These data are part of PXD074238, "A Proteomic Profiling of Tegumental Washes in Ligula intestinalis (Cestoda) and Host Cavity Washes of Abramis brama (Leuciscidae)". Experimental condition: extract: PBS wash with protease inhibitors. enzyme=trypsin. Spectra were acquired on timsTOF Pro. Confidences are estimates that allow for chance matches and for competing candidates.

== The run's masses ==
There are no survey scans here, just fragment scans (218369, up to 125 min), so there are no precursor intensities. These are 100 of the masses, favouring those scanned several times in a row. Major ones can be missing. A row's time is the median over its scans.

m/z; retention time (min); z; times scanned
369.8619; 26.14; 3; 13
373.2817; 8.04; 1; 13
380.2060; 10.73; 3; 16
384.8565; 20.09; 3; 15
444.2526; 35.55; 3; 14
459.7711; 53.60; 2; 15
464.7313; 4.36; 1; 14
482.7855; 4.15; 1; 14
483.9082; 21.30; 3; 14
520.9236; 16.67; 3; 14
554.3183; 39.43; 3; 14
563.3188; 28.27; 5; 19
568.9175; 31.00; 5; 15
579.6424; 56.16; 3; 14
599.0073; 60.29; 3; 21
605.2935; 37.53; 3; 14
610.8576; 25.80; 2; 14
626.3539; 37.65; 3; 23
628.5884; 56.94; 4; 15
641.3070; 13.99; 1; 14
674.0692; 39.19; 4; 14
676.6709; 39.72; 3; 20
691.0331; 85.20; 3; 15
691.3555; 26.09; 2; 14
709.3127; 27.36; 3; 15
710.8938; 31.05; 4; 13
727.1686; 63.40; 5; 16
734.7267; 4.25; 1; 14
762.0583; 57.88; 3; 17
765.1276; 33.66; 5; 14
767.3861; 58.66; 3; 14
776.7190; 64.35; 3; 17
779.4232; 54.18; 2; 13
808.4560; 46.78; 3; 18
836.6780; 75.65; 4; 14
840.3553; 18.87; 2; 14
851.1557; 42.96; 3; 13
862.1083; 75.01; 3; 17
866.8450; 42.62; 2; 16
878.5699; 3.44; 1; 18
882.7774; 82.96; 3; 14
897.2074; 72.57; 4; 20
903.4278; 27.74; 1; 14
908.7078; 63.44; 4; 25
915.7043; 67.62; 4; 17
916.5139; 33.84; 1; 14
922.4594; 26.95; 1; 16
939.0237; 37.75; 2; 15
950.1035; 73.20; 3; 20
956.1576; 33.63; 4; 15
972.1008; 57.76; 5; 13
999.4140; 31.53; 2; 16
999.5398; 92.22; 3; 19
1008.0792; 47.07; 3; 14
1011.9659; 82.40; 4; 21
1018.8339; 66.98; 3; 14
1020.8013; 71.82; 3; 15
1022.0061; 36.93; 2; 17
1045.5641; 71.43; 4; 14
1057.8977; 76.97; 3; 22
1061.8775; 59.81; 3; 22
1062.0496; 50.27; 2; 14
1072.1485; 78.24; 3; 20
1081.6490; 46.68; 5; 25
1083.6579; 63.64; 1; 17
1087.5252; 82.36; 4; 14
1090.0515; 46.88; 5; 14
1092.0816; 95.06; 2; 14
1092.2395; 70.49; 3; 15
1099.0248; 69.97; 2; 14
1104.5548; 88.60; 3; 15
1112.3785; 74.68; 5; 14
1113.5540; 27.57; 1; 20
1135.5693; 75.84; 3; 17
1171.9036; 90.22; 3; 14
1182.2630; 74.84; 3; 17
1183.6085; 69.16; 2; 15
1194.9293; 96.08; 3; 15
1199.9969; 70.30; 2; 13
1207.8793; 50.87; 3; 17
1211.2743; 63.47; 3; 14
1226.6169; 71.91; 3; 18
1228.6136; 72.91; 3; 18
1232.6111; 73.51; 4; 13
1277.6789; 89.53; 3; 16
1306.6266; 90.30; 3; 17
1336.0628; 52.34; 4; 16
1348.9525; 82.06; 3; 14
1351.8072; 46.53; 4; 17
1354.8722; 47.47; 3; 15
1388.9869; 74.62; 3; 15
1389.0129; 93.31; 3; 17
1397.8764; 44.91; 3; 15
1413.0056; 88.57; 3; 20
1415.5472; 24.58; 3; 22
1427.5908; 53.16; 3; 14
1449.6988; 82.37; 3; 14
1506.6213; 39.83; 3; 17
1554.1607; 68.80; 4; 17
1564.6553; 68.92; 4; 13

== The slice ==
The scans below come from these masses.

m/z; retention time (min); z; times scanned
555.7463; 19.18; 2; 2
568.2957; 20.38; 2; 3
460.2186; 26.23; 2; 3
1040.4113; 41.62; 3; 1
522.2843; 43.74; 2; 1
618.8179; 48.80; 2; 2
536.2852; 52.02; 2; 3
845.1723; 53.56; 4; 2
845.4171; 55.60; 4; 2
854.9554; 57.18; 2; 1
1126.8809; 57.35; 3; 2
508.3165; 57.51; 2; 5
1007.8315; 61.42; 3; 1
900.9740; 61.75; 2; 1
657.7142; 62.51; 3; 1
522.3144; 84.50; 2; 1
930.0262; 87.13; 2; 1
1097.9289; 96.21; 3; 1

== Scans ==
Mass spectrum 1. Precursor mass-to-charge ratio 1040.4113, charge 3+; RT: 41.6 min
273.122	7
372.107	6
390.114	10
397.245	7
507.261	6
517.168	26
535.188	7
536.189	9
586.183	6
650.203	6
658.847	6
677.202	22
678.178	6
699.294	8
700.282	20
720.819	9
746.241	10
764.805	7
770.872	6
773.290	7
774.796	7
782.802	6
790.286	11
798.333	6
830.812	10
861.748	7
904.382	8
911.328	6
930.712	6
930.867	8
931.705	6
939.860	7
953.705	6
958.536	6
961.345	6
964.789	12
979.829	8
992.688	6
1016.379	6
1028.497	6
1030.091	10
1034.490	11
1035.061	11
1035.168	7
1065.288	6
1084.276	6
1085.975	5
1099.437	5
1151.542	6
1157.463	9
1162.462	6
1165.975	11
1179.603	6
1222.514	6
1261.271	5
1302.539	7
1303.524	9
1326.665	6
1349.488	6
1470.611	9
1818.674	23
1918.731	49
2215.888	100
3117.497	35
Fragment ions: y13(2+) = 773.290, y16 +VC[Carbamidomethyl]N = 1918.731, y19 +PSL = 2215.888, b5 = 517.168, b6 +C[Carbamidomethyl] = 677.202, b7 +I = 790.286, y19-H2O(2+) = 1099.437, internal PSLV = 397.245
What it could be:
  C[Pyro-carbamidomethyl]TSGQC[Carbamidomethyl]INPSLVC[Carbamidomethyl]NGDHDC[Carbamidomethyl]EDGLDEQR, probability 35%

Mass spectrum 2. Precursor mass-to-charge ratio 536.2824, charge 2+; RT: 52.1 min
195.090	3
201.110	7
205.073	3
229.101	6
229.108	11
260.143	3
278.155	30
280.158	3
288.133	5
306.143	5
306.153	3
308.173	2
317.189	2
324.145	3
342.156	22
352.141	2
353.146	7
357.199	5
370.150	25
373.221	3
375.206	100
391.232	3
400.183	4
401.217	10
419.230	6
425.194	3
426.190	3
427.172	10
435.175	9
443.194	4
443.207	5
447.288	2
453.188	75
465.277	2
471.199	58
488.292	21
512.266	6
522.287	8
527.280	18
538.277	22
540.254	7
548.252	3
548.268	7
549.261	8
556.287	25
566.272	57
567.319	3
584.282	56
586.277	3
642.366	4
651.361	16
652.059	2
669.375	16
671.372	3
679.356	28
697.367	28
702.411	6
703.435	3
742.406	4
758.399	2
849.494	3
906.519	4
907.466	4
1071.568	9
Fragment ions: y2 +MK = 278.155, y3 +P = 375.206, y4 +I = 488.292, y6 +TL = 702.411, y7 +F = 849.494, y8 +G = 906.519, b3 +[Formyl]-HGF = 370.150, b4 +T = 471.199, b5 +L = 584.282, b6 +I = 697.367, y2-H2O = 260.143, b2-H2O = 205.073, b3-H2O = 352.141, b4-H2O = 453.188, b5-H2O = 566.272, b6-H2O = 679.356, a2 = 195.090, a3 = 342.156, a4 = 443.207, a5 = 556.287, a6 = 669.375, parent-H2O(2+) = 527.280, parent = 1071.568, internal PM = 229.101, internal GFT-H2O = 288.133, internal GFT = 306.143, internal GFTL = 419.230
What it could be:
  [Formyl]-HGFTLIPMK, probability 90%

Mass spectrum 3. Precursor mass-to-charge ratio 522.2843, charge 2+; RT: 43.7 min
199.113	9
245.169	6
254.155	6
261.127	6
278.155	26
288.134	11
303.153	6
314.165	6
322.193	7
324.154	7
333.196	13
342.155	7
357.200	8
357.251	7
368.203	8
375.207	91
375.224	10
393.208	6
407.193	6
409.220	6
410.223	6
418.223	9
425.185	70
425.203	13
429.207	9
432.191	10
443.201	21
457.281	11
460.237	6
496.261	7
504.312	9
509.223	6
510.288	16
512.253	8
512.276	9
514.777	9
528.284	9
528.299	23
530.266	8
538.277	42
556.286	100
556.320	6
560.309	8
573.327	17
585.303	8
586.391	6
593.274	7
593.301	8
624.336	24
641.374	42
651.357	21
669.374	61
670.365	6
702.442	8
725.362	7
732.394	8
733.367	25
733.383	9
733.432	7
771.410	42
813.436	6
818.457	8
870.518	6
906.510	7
Relative to scan 2, this peptide measures about 28.00 Da lighter. Recurring here: that scan's y2, y3 and y8. Moved by the same mass: that scan's b3 to 342.155, b4 to 443.201, b5 to 556.286, b6 to 669.374.
Fragment ions: y2 +MK = 278.155, y3 +P = 375.207, y8 = 906.510, b3 +HGF = 342.155, b4 +T = 443.201, b5 +L = 556.286, b6 +I = 669.374, y2-NH3 = 261.127, b4-H2O = 425.185, b5-H2O = 538.277, b6-H2O = 651.357, a3 = 314.165, a6 = 641.374
What it could be:
  HGFTLIPMK, probability 98%

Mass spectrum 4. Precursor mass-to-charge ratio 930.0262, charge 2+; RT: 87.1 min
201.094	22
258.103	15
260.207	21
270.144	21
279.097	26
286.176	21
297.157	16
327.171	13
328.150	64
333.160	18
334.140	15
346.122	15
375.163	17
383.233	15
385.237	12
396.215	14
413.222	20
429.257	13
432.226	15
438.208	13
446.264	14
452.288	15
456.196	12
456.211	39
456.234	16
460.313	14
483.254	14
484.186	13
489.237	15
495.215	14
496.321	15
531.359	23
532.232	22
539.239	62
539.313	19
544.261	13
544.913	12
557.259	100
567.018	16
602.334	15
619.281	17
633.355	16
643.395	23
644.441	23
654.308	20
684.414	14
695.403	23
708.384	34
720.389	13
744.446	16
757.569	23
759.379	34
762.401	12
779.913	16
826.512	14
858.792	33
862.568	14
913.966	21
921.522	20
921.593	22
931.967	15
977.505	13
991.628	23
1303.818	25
Fragment ions: y4 = 460.313, y5 +A = 531.359, y6 +I = 644.441, y9 +ALY = 991.628, y9(2+) = 496.321, b3 +[Formyl]-VAE = 328.150, b4 +Q = 456.211, b5 +T = 557.259, b6 +P = 654.308, y8-NH3(2+) = 452.288, y12-NH3(2+) = 643.395, b5-H2O = 539.239, parent-NH3(2+) = 921.522, internal LTA = 286.176, internal PLTA = 383.233
What it could be:
  [Formyl]-VAEQTPLTALYIASLIK, probability 90%

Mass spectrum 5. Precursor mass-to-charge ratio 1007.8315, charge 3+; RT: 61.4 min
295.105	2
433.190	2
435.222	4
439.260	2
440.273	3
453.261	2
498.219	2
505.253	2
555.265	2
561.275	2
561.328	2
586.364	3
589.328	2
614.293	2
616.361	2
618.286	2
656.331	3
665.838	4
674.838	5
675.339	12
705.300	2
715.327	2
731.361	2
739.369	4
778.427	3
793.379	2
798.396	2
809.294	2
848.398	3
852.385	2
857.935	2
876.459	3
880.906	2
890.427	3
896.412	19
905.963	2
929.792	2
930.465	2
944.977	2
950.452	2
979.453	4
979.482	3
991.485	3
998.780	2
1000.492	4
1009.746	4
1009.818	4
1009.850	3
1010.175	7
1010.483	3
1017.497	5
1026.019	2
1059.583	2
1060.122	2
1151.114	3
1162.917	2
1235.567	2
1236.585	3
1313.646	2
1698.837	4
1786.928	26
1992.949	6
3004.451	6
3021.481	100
Fragment ions: y8 = 896.412, y9(2+) +L = 505.253, y12(2+) +PEI = 674.838, y13(2+) +E = 739.369, y16 +PIV = 1786.928, b4 = 435.222, b11 = 1235.567, y9-H2O = 991.485, y12-H2O(2+) = 665.838, b6-H2O = 705.300, parent = 3021.481
What it could be:
  YASIC[Carbamidomethyl]QQN[Deamidated]GLVPIVEPEILPDGDHDLK, probability 50%

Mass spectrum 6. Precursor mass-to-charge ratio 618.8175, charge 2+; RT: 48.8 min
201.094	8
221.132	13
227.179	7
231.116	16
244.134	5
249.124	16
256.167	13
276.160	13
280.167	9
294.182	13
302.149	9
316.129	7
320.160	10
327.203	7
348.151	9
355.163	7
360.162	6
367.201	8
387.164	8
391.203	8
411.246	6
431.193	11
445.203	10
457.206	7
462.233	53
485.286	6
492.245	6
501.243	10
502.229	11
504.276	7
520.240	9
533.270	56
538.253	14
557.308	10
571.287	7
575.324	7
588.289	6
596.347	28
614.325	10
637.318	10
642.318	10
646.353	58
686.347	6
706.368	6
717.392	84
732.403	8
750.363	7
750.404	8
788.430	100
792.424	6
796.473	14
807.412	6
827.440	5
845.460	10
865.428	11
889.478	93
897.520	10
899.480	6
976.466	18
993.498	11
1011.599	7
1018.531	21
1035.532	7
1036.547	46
Fragment ions: y3 +WEK = 462.233, y4 +A = 533.270, y5 +L = 646.353, y6 +A = 717.392, y7 +A = 788.430, b5 = 520.240, y3-NH3 = 445.203, b4-H2O = 431.193, b5-H2O = 502.229, b7-H2O = 686.347, a5 = 492.245, internal AAL = 256.167, internal WE = 316.129, internal AAAL = 327.203, internal AWE = 387.164
What it could be:
  TEFAAALAWEK, probability 98%

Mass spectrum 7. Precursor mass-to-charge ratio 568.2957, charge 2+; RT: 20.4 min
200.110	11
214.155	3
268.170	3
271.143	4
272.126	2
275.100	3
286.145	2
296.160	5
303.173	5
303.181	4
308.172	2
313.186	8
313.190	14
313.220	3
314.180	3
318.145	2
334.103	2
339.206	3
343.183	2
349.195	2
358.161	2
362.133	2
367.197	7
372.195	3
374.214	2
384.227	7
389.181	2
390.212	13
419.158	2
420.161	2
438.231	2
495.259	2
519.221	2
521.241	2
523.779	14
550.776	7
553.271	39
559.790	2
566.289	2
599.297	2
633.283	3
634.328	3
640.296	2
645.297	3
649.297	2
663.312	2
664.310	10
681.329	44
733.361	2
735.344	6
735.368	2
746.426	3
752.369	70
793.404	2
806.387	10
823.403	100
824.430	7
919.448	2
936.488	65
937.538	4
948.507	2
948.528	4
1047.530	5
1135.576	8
Fragment ions: y3 +GAR = 303.181, y4 +S = 390.212, y5 +Y = 553.271, y6 +Q = 681.329, y7 +A = 752.369, y8 +A = 823.403, y9 +I = 936.488, b3 +AQI = 313.186, b4 +A = 384.227, y4-H2O = 372.195, y6-H2O = 663.312, y6-NH3 = 664.310, y7-NH3 = 735.344, y8-NH3 = 806.387, y10-NH3 = 1047.530, y10-H2O(2+) = 523.779, b3-NH3 = 296.160, b4-NH3 = 367.197, b5-NH3 = 438.231, b6-NH3 = 566.289, parent-NH3(2+) = 559.790, parent = 1135.576
What it could be:
  AQIAAQYSGAR, probability 99%

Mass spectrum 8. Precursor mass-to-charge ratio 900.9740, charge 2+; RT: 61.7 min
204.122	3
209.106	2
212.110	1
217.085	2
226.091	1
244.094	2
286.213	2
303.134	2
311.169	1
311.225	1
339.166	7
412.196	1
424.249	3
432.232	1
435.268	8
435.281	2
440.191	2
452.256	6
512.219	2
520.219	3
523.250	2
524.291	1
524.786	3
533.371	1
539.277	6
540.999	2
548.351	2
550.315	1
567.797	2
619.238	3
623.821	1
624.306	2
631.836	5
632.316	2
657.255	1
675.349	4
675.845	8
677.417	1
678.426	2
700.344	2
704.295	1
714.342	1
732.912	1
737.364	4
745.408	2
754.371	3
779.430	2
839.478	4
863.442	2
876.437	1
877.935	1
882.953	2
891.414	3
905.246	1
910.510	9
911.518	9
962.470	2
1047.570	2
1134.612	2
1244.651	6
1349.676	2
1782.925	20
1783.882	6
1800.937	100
Fragment ions: y3 +FLR = 435.268, y4 +I = 548.351, y6 +YQ = 839.478, y7 +A = 910.510, y8 +H = 1047.570, y8(2+) = 524.291, y9 +S = 1134.612, y9(2+) = 567.797, y10(2+) +Q = 631.836, y11 +S = 1349.676, y11(2+) = 675.349, b3 +[Gln->pyro-Glu]-QNL = 339.166, b4 +L = 452.256, b5 +S = 539.277, b7 +QS = 754.371, b9 +HA = 962.470, y10-H2O = 1244.651, y13-H2O(2+) = 779.430, a3 = 311.169, parent = 1800.937, internal SQSH = 440.191, y7 iso1 = 911.518
What it could be:
  [Gln->pyro-Glu]-QNLLSQSHAYQIFLR, probability 50%
  [Gln->pyro-Glu]-QNLLSQSHAYQLFLR, probability 50%

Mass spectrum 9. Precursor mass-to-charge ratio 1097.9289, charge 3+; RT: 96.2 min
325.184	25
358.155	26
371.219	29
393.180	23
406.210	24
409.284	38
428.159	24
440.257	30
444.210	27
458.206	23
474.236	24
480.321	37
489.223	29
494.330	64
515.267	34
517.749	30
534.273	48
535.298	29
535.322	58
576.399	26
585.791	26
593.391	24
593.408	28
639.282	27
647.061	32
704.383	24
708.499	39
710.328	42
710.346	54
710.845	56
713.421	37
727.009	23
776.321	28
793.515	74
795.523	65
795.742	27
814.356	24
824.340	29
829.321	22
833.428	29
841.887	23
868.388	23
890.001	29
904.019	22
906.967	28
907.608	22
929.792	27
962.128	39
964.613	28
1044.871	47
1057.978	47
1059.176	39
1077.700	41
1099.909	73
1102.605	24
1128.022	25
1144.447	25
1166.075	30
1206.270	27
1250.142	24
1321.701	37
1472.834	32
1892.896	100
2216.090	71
Fragment ions: y3 +VC[Carbamidomethyl]K = 406.210, y5 +AG = 534.273, y7 +AV = 704.383, y14(2+) = 710.346, y21 = 2216.090, y24(2+) +LGL = 1250.142, b5 = 494.330, b6 +V = 593.408, b8 +SI = 793.515, y14(2+) iso1 = 710.845
What it could be:
  GLLPLVSILGLPNLPIDFPTSAAC[Carbamidomethyl]QAVAGVC[Carbamidomethyl]K, probability 90%

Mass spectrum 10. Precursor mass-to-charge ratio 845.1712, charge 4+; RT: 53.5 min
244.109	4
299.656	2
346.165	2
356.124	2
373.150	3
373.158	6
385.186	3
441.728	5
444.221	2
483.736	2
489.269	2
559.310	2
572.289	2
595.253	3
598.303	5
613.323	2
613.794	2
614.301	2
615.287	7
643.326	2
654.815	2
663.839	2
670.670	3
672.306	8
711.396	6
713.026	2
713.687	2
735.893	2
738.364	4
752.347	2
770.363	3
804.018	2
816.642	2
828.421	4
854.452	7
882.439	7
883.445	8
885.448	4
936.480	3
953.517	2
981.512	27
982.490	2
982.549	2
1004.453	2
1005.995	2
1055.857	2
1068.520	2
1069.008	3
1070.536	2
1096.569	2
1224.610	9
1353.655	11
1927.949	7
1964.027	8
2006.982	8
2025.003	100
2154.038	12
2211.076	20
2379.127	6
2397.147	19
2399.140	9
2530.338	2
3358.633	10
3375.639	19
Fragment ions: y5 = 598.303, y5(2+) = 299.656, y6 +I = 711.396, y12(2+) = 735.893, y14(2+) +GQ = 828.421, y15(2+) +N = 885.448, y17 +GT = 1927.949, y17(3+) = 643.326, y18 +P = 2025.003, y19 +E = 2154.038, y20 +G = 2211.076, y21 +W = 2397.147, b5 = 615.287, b6 +G = 672.306, b7(2+) +P = 385.186, b8 +I = 882.439, b8(2+) = 441.728, b9 +V = 981.512, b11 +WG = 1224.610, b12 +E = 1353.655, b29(3+) = 1068.520, y4-NH3 = 444.221, y18-H2O = 2006.982, y19-NH3(2+) = 1069.008, y21-H2O = 2379.127, b7-NH3 = 752.347, a8 = 854.452, a9 = 953.517, internal WG = 244.109, internal WGE = 373.150
What it could be:
  VNYHTGPIVWGEPGTNGQHAFYQLIHQGTR, probability 99%

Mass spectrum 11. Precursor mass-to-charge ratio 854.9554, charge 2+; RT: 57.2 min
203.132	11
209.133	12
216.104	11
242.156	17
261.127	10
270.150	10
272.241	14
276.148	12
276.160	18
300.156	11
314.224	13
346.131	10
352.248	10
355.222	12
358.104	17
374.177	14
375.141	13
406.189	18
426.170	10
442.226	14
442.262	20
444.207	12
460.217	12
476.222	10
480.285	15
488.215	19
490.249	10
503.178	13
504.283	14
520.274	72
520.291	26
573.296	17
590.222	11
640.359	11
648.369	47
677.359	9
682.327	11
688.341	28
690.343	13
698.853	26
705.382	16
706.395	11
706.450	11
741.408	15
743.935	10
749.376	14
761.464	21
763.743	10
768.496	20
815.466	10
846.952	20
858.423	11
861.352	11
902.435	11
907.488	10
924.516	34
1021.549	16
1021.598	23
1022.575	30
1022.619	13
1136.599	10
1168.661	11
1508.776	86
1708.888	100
Fragment ions: y2 +EK = 276.160, y4 +PF = 520.274, y5 +K = 648.369, y6 +L = 761.464, y7 +Y = 924.516, y9 +DP = 1136.599, y12 +LQM = 1508.776, b4 = 442.262, b5 +M = 573.296, b6 +D = 688.341, y7-NH3 = 907.488, parent = 1708.888, internal LQMD = 488.215
What it could be:
  SLLQMDPYLKPFEK, probability 99%

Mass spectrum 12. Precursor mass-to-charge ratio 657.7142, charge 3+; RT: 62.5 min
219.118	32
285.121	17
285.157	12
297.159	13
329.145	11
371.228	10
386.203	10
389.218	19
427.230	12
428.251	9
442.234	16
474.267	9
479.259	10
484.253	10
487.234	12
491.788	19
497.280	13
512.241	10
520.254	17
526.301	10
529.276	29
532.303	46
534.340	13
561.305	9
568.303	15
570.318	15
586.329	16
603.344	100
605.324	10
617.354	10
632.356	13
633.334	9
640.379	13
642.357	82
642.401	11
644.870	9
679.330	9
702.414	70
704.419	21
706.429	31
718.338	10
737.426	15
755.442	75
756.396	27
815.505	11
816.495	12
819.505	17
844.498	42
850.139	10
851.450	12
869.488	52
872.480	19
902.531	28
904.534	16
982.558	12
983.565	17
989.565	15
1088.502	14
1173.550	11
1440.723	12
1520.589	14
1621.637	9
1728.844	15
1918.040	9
Fragment ions: y5 = 532.303, y6 +A = 603.344, y7 +V = 702.414, y8 +L = 815.505, y9 +S = 902.531, y10 +S = 989.565, b5 = 529.276, b6 +I = 642.357, b7 +I = 755.442, b8 +N = 869.488, b9 +L = 982.558, b9(2+) = 491.788, y4-NH3 = 428.251, y6-NH3 = 586.329, b5-NH3 = 512.241, b7-H2O = 737.426, b10-H2O(2+) = 526.301, b11-NH3(2+) = 570.318, internal GNI = 285.157, internal SLVA = 371.228, internal SIGQ = 386.203
What it could be:
  KTQGNIINLSSLVASIGQK, probability 99%

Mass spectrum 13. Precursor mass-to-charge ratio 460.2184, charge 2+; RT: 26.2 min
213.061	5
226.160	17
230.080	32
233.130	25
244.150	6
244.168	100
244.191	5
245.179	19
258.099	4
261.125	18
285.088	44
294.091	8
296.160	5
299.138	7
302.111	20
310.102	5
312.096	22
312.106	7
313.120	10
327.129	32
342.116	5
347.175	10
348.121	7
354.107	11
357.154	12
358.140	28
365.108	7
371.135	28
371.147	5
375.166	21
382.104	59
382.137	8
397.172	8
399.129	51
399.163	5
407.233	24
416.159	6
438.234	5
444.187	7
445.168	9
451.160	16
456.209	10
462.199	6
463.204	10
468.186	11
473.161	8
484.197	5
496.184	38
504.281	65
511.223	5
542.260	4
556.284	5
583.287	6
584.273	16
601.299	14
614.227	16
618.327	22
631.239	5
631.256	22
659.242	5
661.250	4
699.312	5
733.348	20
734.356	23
Fragment ions: y2 +PK = 244.168, y3 +Y = 407.233, y4 +P = 504.281, y5 +N = 618.327, y6 +D = 733.348, b2 +WD = 302.111, b3 +N = 416.159, y5-NH3 = 601.299, b3-NH3 = 399.129, b4-NH3 = 496.184, b5-NH3 = 659.242, internal DNP = 327.129, internal NPY = 375.166
What it could be:
  WDNPYPK, probability 98%

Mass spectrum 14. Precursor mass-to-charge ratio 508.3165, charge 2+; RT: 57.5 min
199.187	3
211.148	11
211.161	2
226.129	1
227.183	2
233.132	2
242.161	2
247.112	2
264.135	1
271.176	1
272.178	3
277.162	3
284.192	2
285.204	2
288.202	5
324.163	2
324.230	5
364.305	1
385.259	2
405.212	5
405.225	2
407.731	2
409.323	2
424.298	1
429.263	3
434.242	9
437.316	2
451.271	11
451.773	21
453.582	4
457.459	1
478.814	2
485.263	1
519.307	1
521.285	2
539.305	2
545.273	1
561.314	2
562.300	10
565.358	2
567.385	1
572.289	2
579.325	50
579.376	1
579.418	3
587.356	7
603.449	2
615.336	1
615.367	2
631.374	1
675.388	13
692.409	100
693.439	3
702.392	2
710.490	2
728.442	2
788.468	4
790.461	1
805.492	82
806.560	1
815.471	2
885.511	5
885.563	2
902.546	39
Fragment ions: y2 +LR = 288.202, y3 +Y = 451.271, y4 +Q = 579.325, y5 +L = 692.409, y6 +L = 805.492, y7 +P = 902.546, y7(2+) = 451.773, b3 +LPL = 324.230, b4 +L = 437.316, b6 +QY = 728.442, y2-NH3 = 271.176, y3-NH3 = 434.242, y4-H2O = 561.314, y4-NH3 = 562.300, y5-NH3 = 675.388, y6-NH3 = 788.468, y7-NH3 = 885.511, internal LQY = 405.212
What it could be:
  LPLLQYLR, probability 99%

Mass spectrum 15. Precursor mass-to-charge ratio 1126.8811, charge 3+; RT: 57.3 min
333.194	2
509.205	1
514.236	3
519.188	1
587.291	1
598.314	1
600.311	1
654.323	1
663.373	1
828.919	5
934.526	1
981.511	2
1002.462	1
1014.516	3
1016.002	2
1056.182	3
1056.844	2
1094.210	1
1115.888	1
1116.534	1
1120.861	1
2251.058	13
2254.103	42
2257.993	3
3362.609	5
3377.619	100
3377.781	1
Fragment ions: y3 +GTR = 333.194, y5 +HQ = 598.314, y14(2+) = 828.919, b4 = 514.236, b9 = 981.511, y8-H2O = 934.526, parent-H2O(3+) = 1120.861
What it could be:
  VNYHTGPIVWGEPGTNGQ[Deamidated]HAFYQLIHQGTR, probability 30%
  VNYHTGPIVWGEPGTN[Deamidated]GQHAFYQLIHQGTR, probability 10%
  VNYHTGPIVWGEPGTNGQHAFYQ[Deamidated]LIHQGTR, probability 5%

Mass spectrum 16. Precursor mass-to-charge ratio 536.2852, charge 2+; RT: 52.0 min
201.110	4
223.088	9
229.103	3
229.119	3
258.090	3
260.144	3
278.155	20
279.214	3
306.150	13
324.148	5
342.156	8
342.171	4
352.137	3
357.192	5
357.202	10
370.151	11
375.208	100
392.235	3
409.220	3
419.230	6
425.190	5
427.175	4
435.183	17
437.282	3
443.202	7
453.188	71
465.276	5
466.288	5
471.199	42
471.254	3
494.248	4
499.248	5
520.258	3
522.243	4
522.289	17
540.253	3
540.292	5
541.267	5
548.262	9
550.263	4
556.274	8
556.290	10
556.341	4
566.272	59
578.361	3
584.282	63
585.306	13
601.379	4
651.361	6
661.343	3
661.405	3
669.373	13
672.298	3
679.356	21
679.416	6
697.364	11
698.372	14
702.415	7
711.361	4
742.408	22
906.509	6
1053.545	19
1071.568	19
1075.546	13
Same precursor as scan 2 and at about the same time. Shared peaks include that scan's b3, b4, b5, b6, y2, y3, y6 and y8.
Fragment ions: y2 +MK = 278.155, y3 +P = 375.208, y5 +LI = 601.379, y6 +T = 702.415, y8 +GF = 906.509, b3 +[Formyl]-HGF = 370.151, b4 +T = 471.199, b5 +L = 584.282, b6 +I = 697.364, y2-H2O = 260.144, b3-H2O = 352.137, b4-H2O = 453.188, b5-H2O = 566.272, b6-H2O = 679.356, a3 = 342.156, a4 = 443.202, a5 = 556.290, a6 = 669.373, parent = 1071.568, internal PM = 229.103, internal GFTL = 419.230
What it could be:
  [Formyl]-HGFTLIPMK, probability 90%

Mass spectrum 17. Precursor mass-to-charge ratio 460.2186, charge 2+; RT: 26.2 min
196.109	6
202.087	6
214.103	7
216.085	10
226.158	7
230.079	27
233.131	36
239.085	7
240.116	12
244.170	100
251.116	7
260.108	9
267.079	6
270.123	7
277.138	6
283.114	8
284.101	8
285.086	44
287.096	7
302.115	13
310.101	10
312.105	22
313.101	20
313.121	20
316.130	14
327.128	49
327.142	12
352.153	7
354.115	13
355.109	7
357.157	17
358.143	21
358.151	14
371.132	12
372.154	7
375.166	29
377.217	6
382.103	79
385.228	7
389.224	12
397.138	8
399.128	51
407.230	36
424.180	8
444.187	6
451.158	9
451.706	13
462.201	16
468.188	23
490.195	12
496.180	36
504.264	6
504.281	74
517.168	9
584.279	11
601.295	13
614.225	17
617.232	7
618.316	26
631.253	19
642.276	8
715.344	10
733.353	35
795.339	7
The same precursor as scan 13 and at about the same time. Shared peaks include that scan's b2, y2, y3, y4, y5 and y6.
Fragment ions: y2 +PK = 244.170, y3 +Y = 407.230, y4 +P = 504.281, y5 +N = 618.316, y6 +D = 733.353, b2 +WD = 302.115, y5-NH3 = 601.295, y6-H2O = 715.344, b2-H2O = 284.101, b3-NH3 = 399.128, b4-NH3 = 496.180, parent-NH3(2+) = 451.706, internal DNP = 327.128, internal NPY = 375.166, internal DNPY = 490.195
What it could be:
  WDNPYPK, probability 95%

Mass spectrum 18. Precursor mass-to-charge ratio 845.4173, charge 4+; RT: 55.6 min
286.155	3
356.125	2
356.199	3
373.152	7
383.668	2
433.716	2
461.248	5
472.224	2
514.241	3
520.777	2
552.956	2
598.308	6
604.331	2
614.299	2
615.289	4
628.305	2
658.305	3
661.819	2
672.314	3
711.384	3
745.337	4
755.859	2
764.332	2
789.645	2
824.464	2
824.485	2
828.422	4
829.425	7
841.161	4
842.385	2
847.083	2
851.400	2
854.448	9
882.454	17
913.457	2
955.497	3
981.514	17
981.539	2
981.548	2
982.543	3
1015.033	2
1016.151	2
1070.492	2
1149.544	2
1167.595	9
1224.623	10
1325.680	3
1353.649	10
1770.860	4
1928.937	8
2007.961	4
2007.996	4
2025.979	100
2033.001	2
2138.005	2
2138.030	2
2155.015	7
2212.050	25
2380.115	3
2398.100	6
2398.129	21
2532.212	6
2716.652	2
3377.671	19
Compared with scan 10, this peptide measures about 0.98 Da heavier. Shared peaks include scan 10's b6, b8, b9, b11, b12, y5, y6 and y14(2+). Shifted by that mass: that scan's y17 to 1928.937, y18 to 2025.979, y19 to 2155.015, y20 to 2212.050, y21 to 2398.129.
Fragment ions: y4 = 461.248, y5 +H = 598.308, y6 +I = 711.384, y6(2+) = 356.199, y7 +L = 824.464, y14(2+) = 828.422, y15 +N[Deamidated] = 1770.860, y17 +GT = 1928.937, y18 +P = 2025.979, y19 +E = 2155.015, y20 +G = 2212.050, y21 +W = 2398.129, b4 = 514.241, b5 +T = 615.289, b6 +G = 672.314, b8 +PI = 882.454, b9 +V = 981.514, b10 +W = 1167.595, b11 +G = 1224.623, b12 +E = 1353.649, b27(3+) = 1016.151, y18-H2O = 2007.961, y19-NH3 = 2138.005, y21-H2O = 2380.115, a8 = 854.448, parent-NH3(4+) = 841.161, internal VW = 286.155, internal WGE = 373.152
What it could be:
  VNYHTGPIVWGEPGTN[Deamidated]GQHAFYQLIHQGTR, probability 95%

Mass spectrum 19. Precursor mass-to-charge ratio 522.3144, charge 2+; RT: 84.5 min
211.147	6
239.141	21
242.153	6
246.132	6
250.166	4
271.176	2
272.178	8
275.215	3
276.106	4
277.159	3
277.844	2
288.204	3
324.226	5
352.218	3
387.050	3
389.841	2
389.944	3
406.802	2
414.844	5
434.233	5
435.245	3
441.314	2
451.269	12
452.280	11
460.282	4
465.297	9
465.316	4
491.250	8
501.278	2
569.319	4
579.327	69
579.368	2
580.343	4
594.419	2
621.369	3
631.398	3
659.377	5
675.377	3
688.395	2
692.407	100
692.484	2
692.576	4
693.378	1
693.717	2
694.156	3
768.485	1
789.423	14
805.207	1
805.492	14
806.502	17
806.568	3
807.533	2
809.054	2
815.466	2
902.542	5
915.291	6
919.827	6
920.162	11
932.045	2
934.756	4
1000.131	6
Relative to scan 14, the neutral mass is about 28.00 Da heavier. Recurring here: scan 14's y2, y3, y4, y5, y6 and y7. Moved by the same mass: scan 14's b3 to 352.218, b4 to 465.316.
Fragment ions: y2 +LR = 288.204, y3 +Y = 451.269, y4 +Q = 579.327, y5 +L = 692.407, y6 +L = 805.492, y7 +P = 902.542, b2 +[Formyl]-LP = 239.141, b3 +L = 352.218, b4 +L = 465.316, y2-NH3 = 271.176, y3-NH3 = 434.233, y5-NH3 = 675.377, a2 = 211.147, a3 = 324.226, internal LQ = 242.153
What it could be:
  [Formyl]-LPLLQYLR, probability 85%

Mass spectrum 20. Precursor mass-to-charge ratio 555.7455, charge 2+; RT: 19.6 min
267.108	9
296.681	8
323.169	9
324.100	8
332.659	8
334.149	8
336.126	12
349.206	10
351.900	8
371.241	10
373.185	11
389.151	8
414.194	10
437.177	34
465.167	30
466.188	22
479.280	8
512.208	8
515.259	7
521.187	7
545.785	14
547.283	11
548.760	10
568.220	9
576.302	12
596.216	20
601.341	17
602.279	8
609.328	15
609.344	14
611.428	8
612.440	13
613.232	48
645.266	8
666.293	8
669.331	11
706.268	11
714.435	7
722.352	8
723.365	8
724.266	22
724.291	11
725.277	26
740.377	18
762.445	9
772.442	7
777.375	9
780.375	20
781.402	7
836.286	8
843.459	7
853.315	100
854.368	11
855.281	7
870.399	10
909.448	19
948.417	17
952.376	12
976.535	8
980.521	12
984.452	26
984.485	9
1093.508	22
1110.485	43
Fragment ions: no assignments
What it could be: unassigned

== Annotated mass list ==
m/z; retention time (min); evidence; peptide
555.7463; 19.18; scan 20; unlabelled
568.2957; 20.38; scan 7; AQIAAQYSGAR
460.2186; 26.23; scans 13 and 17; WDNPYPK
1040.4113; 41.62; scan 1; C[Pyro-carbamidomethyl]TSGQC[Carbamidomethyl]INPSLVC[Carbamidomethyl]NGDHDC[Carbamidomethyl]EDGLDEQR (only a guess)
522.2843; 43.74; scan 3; HGFTLIPMK
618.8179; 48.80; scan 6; TEFAAALAWEK
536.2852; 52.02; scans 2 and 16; [Formyl]-HGFTLIPMK
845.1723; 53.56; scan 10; VNYHTGPIVWGEPGTNGQHAFYQLIHQGTR
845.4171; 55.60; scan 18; VNYHTGPIVWGEPGTN[Deamidated]GQHAFYQLIHQGTR
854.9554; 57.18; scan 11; SLLQMDPYLKPFEK
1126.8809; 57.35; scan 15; VNYHTGPIVWGEPGTNGQ[Deamidated]HAFYQLIHQGTR (only a guess)
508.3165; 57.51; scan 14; LPLLQYLR
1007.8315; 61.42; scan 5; YASIC[Carbamidomethyl]QQN[Deamidated]GLVPIVEPEILPDGDHDLK (only a guess)
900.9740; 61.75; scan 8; [Gln->pyro-Glu]-QNLLSQSHAYQIFLR (I or L uncertain)
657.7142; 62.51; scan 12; KTQGNIINLSSLVASIGQK
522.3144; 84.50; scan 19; [Formyl]-LPLLQYLR
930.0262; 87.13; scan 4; [Formyl]-VAEQTPLTALYIASLIK
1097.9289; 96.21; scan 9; GLLPLVSILGLPNLPIDFPTSAAC[Carbamidomethyl]QAVAGVC[Carbamidomethyl]K